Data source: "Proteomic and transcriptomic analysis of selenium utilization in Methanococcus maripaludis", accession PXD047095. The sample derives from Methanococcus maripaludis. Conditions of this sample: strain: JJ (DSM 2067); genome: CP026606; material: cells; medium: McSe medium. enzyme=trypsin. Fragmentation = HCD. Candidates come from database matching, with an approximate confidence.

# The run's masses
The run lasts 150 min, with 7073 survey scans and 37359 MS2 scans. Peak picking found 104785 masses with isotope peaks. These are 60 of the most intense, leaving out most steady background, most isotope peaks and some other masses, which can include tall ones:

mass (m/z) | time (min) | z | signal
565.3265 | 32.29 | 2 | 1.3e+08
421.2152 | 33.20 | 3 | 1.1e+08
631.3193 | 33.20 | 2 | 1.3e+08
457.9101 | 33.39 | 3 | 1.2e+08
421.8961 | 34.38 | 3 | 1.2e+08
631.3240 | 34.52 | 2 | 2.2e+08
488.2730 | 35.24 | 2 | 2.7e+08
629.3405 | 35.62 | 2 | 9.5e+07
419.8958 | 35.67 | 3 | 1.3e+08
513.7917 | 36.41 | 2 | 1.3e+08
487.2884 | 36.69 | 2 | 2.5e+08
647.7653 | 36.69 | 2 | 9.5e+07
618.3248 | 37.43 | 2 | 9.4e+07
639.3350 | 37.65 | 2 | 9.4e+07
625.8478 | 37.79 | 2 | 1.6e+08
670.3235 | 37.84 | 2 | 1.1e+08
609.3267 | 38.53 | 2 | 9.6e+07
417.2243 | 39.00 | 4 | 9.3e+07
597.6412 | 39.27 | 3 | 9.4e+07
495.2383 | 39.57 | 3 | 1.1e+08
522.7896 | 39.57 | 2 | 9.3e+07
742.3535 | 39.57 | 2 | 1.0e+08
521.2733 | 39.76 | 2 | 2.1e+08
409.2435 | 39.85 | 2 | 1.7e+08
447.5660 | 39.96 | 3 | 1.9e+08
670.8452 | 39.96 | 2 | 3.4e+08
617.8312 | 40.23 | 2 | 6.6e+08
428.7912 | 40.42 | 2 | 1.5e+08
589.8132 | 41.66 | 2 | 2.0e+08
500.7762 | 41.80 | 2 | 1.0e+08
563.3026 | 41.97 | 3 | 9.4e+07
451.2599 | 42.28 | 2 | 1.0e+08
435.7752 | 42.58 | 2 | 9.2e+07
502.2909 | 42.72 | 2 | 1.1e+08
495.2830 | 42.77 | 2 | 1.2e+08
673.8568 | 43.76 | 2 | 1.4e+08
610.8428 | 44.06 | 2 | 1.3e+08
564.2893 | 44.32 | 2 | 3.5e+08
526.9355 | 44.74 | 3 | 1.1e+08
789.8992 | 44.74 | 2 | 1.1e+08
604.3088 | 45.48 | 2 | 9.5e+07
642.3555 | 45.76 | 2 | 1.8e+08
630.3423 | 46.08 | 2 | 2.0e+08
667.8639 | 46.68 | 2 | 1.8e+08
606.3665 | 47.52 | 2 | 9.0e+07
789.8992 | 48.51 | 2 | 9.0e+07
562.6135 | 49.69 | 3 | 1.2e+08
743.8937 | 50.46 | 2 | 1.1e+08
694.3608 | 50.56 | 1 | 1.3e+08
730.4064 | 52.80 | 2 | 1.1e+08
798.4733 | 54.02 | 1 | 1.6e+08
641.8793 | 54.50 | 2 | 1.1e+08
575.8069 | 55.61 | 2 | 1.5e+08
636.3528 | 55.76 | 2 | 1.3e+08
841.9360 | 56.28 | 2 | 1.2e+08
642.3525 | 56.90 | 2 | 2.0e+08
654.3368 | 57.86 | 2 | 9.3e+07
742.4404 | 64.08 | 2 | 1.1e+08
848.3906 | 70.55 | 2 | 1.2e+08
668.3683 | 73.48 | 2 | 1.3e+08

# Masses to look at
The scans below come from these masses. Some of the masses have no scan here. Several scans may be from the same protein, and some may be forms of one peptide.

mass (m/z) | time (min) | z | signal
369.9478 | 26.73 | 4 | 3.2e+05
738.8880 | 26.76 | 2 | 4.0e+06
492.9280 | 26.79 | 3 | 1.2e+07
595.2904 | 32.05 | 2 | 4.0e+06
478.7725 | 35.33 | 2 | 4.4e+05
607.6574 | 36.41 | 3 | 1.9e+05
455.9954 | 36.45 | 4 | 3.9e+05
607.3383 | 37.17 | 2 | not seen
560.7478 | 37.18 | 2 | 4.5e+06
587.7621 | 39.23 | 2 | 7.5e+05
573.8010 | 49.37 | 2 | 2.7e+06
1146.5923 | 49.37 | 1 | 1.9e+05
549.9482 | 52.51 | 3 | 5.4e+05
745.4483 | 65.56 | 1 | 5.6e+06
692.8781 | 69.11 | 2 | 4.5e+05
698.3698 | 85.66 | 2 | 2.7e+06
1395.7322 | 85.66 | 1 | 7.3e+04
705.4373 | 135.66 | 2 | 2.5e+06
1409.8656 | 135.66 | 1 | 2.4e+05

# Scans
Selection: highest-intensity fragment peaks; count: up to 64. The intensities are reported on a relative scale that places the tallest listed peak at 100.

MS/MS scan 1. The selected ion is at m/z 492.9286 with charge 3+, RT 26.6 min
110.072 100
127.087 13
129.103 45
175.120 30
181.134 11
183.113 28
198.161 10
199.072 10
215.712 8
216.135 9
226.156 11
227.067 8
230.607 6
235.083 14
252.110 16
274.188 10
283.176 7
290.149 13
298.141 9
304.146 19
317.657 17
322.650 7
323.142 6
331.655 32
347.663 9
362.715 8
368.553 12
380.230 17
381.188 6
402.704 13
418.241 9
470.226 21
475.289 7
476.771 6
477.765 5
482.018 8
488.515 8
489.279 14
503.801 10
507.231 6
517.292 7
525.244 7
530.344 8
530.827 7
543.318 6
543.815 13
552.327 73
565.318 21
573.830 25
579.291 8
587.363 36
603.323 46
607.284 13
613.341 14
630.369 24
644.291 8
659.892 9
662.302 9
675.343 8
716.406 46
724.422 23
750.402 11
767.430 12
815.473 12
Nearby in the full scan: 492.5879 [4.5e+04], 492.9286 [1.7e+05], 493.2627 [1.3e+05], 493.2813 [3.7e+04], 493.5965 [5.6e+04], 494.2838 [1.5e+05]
Matched peaks: 110.072 (immonium H) | 175.120 (y1) | 235.083 (b2-NH3) | 252.110 (b2) | 322.650 (b6-H2O++) | 323.142 (b6-NH3++) | 331.655 (b6++) | 381.188 (b7++) | 418.241 (y4) | 476.771 (y9++) | 489.279 (y5) | 507.231 (b5-H2O) | 525.244 (b5) | 603.323 (y6) | 613.341 (y12++) | 644.291 (b6-H2O) | 662.302 (b6) | 716.406 (y7) | 815.473 (y8)
Assignment: NHTATHVINAAATR (confident)

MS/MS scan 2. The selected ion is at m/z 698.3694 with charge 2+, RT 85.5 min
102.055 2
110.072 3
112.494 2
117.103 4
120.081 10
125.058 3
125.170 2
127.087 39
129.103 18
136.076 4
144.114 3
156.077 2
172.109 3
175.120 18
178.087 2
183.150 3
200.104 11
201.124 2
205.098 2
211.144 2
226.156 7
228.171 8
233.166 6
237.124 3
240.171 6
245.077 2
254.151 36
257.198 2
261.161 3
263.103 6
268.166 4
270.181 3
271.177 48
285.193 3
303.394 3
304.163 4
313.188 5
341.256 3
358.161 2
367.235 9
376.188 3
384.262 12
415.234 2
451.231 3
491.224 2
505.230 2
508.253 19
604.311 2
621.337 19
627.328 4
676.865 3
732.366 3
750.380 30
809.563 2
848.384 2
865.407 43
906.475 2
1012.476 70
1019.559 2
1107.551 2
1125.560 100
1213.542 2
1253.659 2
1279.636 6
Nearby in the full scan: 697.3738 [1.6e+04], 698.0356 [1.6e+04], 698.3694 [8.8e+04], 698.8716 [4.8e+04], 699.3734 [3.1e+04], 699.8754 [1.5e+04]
Matched peaks: 102.055 (immonium E) | 120.081 (immonium F) | 175.120 (y1) | 205.098 (GF internal) | 233.166 (LF-CO internal) | 245.077 (DE internal) | 254.151 (b2-NH3) | 257.198 (K(carb)L-CO internal) | 261.161 (LF internal) | 263.103 (FD internal) | 271.177 (b2) | 285.193 (K(carb)L internal) | 304.163 (y2) | 358.161 (DEL internal) | 367.235 (b3-NH3) | 376.188 (LFD internal) | 384.262 (b3) | 451.231 (y3) | 491.224 (y4-NH3) | 505.230 (LFDE internal) | 508.253 (y4) | 604.311 (y5-NH3) | 621.337 (y5) | 732.366 (y6-H2O) | 750.380 (y6) | 848.384 (y7-NH3) | 865.407 (y7) | 1012.476 (y8) | 1107.551 (y9-H2O) | 1125.560 (y9) | 1279.636 (y10-NH3)
Assignment: VK(carb)LFDELGFER (fairly confident) or (carb)-VKLFDELGFER (doubtful)

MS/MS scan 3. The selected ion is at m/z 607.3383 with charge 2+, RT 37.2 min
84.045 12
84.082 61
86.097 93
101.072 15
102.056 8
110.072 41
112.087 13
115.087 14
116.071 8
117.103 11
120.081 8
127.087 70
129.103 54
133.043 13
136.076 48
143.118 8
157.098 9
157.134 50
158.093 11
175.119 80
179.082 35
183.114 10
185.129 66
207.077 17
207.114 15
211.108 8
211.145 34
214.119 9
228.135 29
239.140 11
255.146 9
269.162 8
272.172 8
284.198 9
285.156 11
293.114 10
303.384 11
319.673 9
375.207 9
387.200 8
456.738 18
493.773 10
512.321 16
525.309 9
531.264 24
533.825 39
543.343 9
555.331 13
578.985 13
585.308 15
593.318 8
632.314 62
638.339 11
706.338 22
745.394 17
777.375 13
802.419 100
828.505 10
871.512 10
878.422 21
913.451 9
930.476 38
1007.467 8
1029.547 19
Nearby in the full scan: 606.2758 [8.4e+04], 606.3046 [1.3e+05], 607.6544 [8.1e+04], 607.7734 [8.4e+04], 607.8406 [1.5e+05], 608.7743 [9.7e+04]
Matched peaks: 84.045 (immonium Q-NH3) | 86.097 (immonium L/I) | 101.072 (immonium Q) | 112.087 (immonium R-NH3) | 157.134 (a2) | 158.093 (y1-NH3) | 175.119 (y1) | 185.129 (b2) | 228.135 (VQ internal) | 284.198 (b3) | 285.156 (VQG internal) | 456.738 (y9-H2O++) | 531.264 (y5) | 632.314 (y6) | 745.394 (y7) | 802.419 (y8) | 913.451 (y9-NH3) | 930.476 (y9) | 1029.547 (y10)
Assignment: AIVQGITGNQGR (confident)

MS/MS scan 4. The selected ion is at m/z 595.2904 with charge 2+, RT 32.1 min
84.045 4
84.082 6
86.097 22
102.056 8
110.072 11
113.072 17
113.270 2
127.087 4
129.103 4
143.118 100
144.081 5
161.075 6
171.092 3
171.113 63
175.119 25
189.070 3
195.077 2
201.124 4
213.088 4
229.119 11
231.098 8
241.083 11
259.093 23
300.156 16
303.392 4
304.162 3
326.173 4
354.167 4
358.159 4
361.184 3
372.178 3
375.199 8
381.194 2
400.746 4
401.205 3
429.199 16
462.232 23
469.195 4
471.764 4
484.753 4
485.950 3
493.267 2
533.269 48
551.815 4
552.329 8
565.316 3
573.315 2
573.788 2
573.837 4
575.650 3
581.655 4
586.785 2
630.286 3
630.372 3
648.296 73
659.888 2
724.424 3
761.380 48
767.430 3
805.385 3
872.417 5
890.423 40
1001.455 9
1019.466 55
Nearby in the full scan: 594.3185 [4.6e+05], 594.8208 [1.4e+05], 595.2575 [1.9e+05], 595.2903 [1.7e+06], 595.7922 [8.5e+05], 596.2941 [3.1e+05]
Matched peaks: 84.045 (immonium E-H2O) | 86.097 (immonium L/I) | 102.056 (immonium E) | 143.118 (a2) | 171.113 (b2) | 175.119 (y1) | 201.124 (VE-CO internal) | 229.119 (VE internal) | 231.098 (EE-CO internal) | 241.083 (EE-H2O internal) | 259.093 (EE internal) | 300.156 (b3) | 304.162 (y2) | 354.167 (EEI-H2O internal) | 358.159 (VEE internal) | 372.178 (EEI internal) | 375.199 (y3) | 381.194 (y7++) | 401.205 (a4) | 429.199 (b4) | 462.232 (y4) | 533.269 (y5) | 630.286 (y6-H2O) | 648.296 (y6) | 761.380 (y7) | 872.417 (y8-H2O) | 890.423 (y8) | 1001.455 (y9-H2O) | 1019.466 (y9)
Assignment: AVEEIDASAER (confident)

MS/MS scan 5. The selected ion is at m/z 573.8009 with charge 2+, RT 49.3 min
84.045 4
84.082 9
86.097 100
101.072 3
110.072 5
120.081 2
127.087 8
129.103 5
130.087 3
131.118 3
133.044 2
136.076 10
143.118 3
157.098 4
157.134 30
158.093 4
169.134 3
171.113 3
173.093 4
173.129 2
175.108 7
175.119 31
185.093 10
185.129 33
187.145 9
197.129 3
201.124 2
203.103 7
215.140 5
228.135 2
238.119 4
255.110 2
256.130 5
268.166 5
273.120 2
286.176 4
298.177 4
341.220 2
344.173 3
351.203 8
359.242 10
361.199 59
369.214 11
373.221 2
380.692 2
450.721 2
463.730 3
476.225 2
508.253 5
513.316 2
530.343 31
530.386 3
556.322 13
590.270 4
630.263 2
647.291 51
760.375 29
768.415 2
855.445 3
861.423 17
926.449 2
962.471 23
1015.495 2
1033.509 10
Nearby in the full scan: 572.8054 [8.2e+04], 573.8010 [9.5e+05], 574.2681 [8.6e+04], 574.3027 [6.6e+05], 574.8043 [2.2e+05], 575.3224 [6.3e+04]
Matched peaks: 86.097 (immonium L/I) | 143.118 (IG-CO internal) | 157.134 (a2) | 158.093 (y1-NH3) | 171.113 (IG internal) | 173.093 (AT internal) | 175.108 (TT-CO internal) | 175.119 (y1) | 185.093 (TT-H2O internal) | 185.129 (b2) | 187.145 (TI-CO internal) | 197.129 (TI-H2O internal) | 203.103 (TT internal) | 215.140 (TI internal) | 268.166 (b3-H2O) | 286.176 (b3) | 344.173 (y2-NH3) | 361.199 (y2) | 369.214 (b4-H2O) | 380.692 (y6++) | 476.225 (y3) | 508.253 (y9-H2O++) | 590.270 (y4) | 630.263 (y5-NH3) | 647.291 (y5) | 760.375 (y6) | 861.423 (y7) | 962.471 (y8) | 1015.495 (y9-H2O) | 1033.509 (y9)
Assignment: IATTIGNDWR (confident)

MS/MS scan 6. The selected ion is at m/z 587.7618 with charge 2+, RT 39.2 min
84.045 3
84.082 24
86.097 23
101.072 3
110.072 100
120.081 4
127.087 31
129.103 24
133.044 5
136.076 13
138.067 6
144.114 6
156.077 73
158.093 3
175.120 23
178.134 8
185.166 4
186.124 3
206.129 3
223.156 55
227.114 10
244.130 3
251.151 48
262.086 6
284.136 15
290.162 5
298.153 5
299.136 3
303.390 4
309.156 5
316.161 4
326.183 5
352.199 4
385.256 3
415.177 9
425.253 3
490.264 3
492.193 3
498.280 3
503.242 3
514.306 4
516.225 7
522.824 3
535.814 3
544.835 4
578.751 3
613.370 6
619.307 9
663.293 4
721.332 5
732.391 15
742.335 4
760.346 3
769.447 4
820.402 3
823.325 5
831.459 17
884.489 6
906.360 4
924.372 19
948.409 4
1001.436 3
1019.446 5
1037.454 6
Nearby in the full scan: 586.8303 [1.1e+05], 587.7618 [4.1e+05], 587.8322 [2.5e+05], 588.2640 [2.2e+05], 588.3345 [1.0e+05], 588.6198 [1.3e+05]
Matched peaks: 86.097 (immonium L/I) | 110.072 (immonium H) | 120.081 (immonium F) | 133.044 (immonium C(cam)) | 138.067 (y1-H2O) | 156.077 (y1) | 223.156 (a2) | 227.114 (y2) | 251.151 (b2) | 262.086 (TC(cam) internal) | 284.136 (y3) | 352.199 (b3) | 415.177 (y4) | 516.225 (y5) | 578.751 (precursor-H2O++) | 663.293 (y6) | 742.335 (b6-H2O) | 760.346 (b6) | 823.325 (y7) | 906.360 (y8-H2O) | 924.372 (y8) | 948.409 (b8) | 1001.436 (b9-H2O) | 1019.446 (b9) | 1037.454 (y9)
Assignment: HLTC(cam)FTMGAH (confident)

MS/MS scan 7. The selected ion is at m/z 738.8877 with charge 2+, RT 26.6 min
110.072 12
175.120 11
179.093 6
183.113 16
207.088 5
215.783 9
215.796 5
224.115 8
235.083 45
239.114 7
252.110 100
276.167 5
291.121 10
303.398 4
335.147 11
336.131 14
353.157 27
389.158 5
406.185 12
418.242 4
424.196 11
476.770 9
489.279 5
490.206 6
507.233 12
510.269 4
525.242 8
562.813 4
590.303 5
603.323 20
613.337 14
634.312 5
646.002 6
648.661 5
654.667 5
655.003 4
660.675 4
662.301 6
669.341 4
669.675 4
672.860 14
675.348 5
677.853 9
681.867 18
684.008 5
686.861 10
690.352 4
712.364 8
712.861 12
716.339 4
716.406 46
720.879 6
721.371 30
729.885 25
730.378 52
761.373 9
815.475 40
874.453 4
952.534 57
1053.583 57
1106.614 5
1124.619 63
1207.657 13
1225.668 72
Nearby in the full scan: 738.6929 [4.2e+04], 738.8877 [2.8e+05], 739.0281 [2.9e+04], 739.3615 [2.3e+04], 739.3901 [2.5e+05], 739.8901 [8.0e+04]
Same neutral mass as scan 1, at another charge and at about the same time. Shared peaks include that scan's y1, y4, y5, y6, y7, y8, y9++ and y12++.
Matched peaks: 110.072 (immonium H) | 175.120 (y1) | 224.115 (a2) | 235.083 (b2-NH3) | 239.114 (HT internal) | 252.110 (b2) | 276.167 (y2) | 335.147 (b3-H2O) | 336.131 (b3-NH3) | 353.157 (b3) | 406.185 (b4-H2O) | 418.242 (y4) | 424.196 (b4) | 476.770 (y9++) | 489.279 (y5) | 507.233 (b5-H2O) | 525.242 (b5) | 562.813 (y11++) | 603.323 (y6) | 613.337 (y12++) | 634.312 (a6) | 662.301 (b6) | 672.860 (y13-H2O++) | 681.867 (y13++) | 716.406 (y7) | 729.885 (precursor-H2O++) | 730.378 (precursor-NH3++) | 761.373 (b7) | 815.475 (y8) | 874.453 (b8) | 952.534 (y9) | 1053.583 (y10) | 1106.614 (y11-H2O) | 1124.619 (y11) | 1207.657 (y12-H2O) | 1225.668 (y12)
Assignment: NHTATHVINAAATR (confident)

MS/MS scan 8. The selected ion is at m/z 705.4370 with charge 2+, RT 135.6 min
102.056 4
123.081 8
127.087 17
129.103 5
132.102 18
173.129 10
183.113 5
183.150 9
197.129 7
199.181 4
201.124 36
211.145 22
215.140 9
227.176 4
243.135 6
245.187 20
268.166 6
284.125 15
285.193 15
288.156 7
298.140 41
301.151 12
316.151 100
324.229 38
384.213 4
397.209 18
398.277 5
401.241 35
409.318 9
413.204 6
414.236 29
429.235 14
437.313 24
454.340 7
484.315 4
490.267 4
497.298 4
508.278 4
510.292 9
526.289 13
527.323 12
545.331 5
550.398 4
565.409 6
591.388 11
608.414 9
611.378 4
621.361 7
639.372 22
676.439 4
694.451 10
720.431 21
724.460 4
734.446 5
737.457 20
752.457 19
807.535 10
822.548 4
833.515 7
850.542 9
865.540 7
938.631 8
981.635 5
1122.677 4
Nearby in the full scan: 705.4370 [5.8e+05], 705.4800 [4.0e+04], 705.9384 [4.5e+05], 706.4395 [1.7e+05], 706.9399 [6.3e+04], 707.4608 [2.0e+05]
Matched peaks: 102.056 (immonium E) | 132.102 (y1) | 173.129 (a2) | 183.113 (b2-H2O) | 183.150 (IP-CO internal) | 201.124 (b2) | 211.145 (IP internal) | 215.140 (EI-CO internal) | 227.176 (y2-H2O) | 243.135 (EI internal) | 245.187 (y2) | 285.193 (LK(carb) internal) | 288.156 (a3) | 298.140 (b3-H2O) | 301.151 (K(carb)E internal) | 316.151 (b3) | 324.229 (IPL internal) | 398.277 (LLK(carb) internal) | 401.241 (a4) | 413.204 (SDIP internal) | 414.236 (LK(carb)E internal) | 429.235 (b4) | 437.313 (IPLL internal) | 508.278 (b5-H2O) | 526.289 (b5) | 527.323 (y4-H2O) | 545.331 (y4) | 608.414 (PLLLK(carb) internal) | 611.378 (a6) | 621.361 (b6-H2O) | 639.372 (b6) | 724.460 (a7) | 734.446 (b7-H2O) | 737.457 (PLLLK(carb)E internal) | 752.457 (b7) | 865.540 (b8) | 981.635 (y8)
Assignment: ISDIPLLLK(carb)EII (fairly confident)

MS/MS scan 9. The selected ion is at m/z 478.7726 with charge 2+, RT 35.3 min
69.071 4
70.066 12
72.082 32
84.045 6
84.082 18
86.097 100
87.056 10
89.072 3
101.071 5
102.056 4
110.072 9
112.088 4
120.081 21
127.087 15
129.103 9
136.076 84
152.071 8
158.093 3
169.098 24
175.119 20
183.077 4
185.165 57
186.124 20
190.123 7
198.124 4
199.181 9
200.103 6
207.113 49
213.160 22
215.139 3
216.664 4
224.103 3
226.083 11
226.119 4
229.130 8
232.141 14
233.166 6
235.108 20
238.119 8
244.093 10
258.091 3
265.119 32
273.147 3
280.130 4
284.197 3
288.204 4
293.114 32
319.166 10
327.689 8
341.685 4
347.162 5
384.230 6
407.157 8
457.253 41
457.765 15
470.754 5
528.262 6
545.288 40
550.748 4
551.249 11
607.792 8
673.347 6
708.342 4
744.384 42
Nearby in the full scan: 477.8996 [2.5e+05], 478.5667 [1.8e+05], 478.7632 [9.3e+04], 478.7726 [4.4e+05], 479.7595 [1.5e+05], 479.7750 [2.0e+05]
Matched peaks: 70.066 (immonium P) | 72.082 (immonium V) | 84.045 (immonium Q-NH3) | 86.097 (immonium L/I) | 101.071 (immonium Q) | 112.088 (immonium R-NH3) | 158.093 (y1-NH3) | 175.119 (y1) | 185.165 (a2) | 213.160 (b2) | 273.147 (y4++) | 284.197 (b3) | 288.204 (y2) | 528.262 (y4-NH3) | 545.288 (y4) | 673.347 (y5) | 744.384 (y6)
Assignment: VIAQPC(cam)IR (fairly confident)

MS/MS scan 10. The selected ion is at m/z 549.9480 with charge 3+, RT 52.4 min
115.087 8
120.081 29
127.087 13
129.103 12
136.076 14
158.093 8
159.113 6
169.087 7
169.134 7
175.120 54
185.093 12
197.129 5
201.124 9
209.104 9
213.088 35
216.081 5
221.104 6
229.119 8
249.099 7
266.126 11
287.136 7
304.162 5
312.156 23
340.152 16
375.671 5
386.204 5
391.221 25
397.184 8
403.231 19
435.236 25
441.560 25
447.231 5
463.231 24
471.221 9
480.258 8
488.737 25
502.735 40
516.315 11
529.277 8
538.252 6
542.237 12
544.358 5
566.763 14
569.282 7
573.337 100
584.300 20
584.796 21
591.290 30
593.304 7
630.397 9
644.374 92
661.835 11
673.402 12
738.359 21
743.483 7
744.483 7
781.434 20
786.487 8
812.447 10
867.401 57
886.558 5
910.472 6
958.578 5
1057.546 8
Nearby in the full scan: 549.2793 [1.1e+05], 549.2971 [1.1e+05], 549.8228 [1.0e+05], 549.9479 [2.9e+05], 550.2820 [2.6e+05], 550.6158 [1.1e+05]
Matched peaks: 120.081 (immonium F) | 158.093 (y1-NH3) | 175.120 (y1) | 185.093 (a2) | 201.124 (VE-CO internal) | 209.104 (HA internal) | 213.088 (b2) | 229.119 (VE internal) | 266.126 (HQ internal) | 287.136 (y2-NH3) | 304.162 (y2) | 386.204 (y3-NH3) | 391.221 (y7++) | 403.231 (y3) | 435.236 (a4) | 441.560 (y11+++) | 447.231 (y8-NH3++) | 463.231 (b4) | 480.258 (TIHQ internal) | 502.735 (b8++) | 516.315 (y4) | 529.277 (y9++) | 538.252 (b9++) | 542.237 (HQFE internal) | 566.763 (b10++) | 573.337 (y5) | 584.300 (y10-H2O++) | 584.796 (y10-NH3++) | 591.290 (b5) | 593.304 (y10++) | 644.374 (y6) | 661.835 (y11++) | 738.359 (b6) | 781.434 (y7) | 867.401 (b7) | 910.472 (y8) | 1057.546 (y9)
Assignment: (pyro)-QTIHQFEHAGIVER (confident)

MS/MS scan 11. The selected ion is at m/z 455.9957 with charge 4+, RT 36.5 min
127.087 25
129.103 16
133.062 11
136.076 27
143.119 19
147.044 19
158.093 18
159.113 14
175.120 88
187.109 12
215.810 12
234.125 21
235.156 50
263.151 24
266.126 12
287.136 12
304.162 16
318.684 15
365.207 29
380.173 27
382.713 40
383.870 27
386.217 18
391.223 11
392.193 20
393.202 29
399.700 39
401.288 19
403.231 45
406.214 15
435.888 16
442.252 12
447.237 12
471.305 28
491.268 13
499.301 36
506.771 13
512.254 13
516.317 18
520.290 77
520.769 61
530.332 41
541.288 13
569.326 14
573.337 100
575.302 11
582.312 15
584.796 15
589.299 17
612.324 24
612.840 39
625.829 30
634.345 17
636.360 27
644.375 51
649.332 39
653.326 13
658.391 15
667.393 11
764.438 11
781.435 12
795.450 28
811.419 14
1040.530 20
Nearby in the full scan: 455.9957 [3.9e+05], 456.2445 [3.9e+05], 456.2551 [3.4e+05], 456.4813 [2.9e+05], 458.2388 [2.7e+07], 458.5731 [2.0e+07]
Against scan 10, this peptide measures about 173.13 Da heavier. Shared peaks include that scan's y1, y2, y3, y4, y5, y6, y7 and y7++. Moved by the same mass, divided by the ion's charge: that scan's b2 to 386.217 (b3 here), b4 to 636.360 (b5 here), b7 to 1040.530 (b8 here), b8++ to 589.299 (b9++ here), b10++ to 653.326 (b11++ here).
Matched peaks: 158.093 (y1-NH3) | 175.120 (y1) | 266.126 (HQ internal) | 287.136 (y2-NH3) | 304.162 (y2) | 318.684 (b5++) | 382.713 (b6++) | 386.217 (b3) | 391.223 (y7++) | 393.202 (b9+++) | 403.231 (y3) | 435.888 (b11+++) | 447.237 (b7-H2O++) | 471.305 (a4) | 499.301 (b4) | 512.254 (b8-NH3++) | 516.317 (y4) | 520.769 (b8++) | 573.337 (y5) | 584.796 (y10-NH3++) | 589.299 (b9++) | 636.360 (b5) | 644.375 (y6) | 653.326 (b11++) | 781.435 (y7) | 1040.530 (b8)
Assignment: RQTIHQFEHAGIVER (confident)

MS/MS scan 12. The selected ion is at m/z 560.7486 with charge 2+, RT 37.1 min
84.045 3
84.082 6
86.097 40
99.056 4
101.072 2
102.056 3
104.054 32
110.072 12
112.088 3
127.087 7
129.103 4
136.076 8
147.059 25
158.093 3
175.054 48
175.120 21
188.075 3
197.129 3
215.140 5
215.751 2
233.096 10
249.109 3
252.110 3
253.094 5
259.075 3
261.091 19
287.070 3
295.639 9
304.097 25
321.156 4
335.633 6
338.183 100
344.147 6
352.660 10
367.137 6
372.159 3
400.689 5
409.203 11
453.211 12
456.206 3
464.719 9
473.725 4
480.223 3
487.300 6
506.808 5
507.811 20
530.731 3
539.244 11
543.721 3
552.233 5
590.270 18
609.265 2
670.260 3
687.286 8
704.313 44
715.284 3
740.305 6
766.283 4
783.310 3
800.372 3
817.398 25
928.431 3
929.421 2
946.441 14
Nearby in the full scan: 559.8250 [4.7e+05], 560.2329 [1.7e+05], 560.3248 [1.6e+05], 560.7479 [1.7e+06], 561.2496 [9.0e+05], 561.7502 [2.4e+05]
Matched peaks: 84.045 (immonium E-H2O) | 86.097 (immonium L/I) | 102.056 (immonium E) | 104.054 (immonium M) | 110.072 (immonium H) | 112.088 (immonium R-NH3) | 136.076 (immonium Y) | 147.059 (a1) | 158.093 (y1-NH3) | 175.054 (b1) | 175.120 (y1) | 252.110 (NH internal) | 253.094 (HD internal) | 295.639 (y4++) | 304.097 (b2) | 321.156 (y2-NH3) | 338.183 (y2) | 344.147 (y5-NH3++) | 352.660 (y5++) | 367.137 (NHD internal) | 400.689 (y6-NH3++) | 409.203 (y6++) | 453.211 (y3) | 464.719 (y7-H2O++) | 473.725 (y7++) | 480.223 (INHD internal) | 552.233 (precursor-NH3++) | 590.270 (y4) | 687.286 (y5-NH3) | 704.313 (y5) | 766.283 (b6-NH3) | 783.310 (b6) | 800.372 (y6-NH3) | 817.398 (y6) | 928.431 (y7-H2O) | 929.421 (y7-NH3) | 946.441 (y7)
Assignment: (carb)-MEINHDYR (fairly confident)

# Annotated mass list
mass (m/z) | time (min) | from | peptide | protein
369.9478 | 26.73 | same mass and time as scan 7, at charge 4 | NHTATHVINAAATR | alaS
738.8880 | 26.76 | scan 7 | NHTATHVINAAATR | alaS
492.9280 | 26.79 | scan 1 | NHTATHVINAAATR | alaS
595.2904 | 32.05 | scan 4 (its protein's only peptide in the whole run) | AVEEIDASAER | Methyl-accepting chemotaxis protein (A0A2L1C9Z5) (rests on one peptide)
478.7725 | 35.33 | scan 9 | VIAQPC(cam)IR | alaS
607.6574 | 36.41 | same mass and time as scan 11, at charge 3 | RQTIHQFEHAGIVER | Uncharacterized protein (A0A7J9P078)
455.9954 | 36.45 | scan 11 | RQTIHQFEHAGIVER | Uncharacterized protein (A0A7J9P078)
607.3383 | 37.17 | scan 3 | AIVQGITGNQGR | sucD
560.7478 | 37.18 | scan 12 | (carb)-MEINHDYR | alaS
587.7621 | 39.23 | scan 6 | HLTC(cam)FTMGAH | alaS
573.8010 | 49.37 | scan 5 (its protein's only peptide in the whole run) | IATTIGNDWR | Inhibitor of cysteine peptidase (A0A7J9NJQ8) (rests on one peptide)
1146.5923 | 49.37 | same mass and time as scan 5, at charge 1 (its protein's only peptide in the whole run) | IATTIGNDWR | Inhibitor of cysteine peptidase (A0A7J9NJQ8) (rests on one peptide)
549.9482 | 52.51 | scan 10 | (pyro)-QTIHQFEHAGIVER | Uncharacterized protein (A0A7J9P078)
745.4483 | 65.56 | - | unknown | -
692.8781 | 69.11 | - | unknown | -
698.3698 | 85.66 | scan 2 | VK(carb)LFDELGFER (site uncertain) | alaS
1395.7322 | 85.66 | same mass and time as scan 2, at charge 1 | VK(carb)LFDELGFER (site uncertain) | alaS
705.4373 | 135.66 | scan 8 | ISDIPLLLK(carb)EII | sucD
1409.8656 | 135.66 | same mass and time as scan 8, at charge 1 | ISDIPLLLK(carb)EII | sucD

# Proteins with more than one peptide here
- Scans 1, 2, 6, 7, 9 and 12: 5 peptides of Alanine--tRNA ligase (alaS, P61710). These scans cover residues 1-19, 121-128, 141-150 and 595-608 of its 892 residues.
- Scans 3 and 8: 2 peptides of Succinate--CoA ligase [ADP-forming] subunit alpha (sucD, A0A8T4H065). These scans cover residues 11-22 and 277-288 of its 288 residues.
- Scans 10 and 11: 2 peptides of Uncharacterized protein (HNP86_001569, A0A7J9P078). These scans cover residues 76-90 of its 309 residues.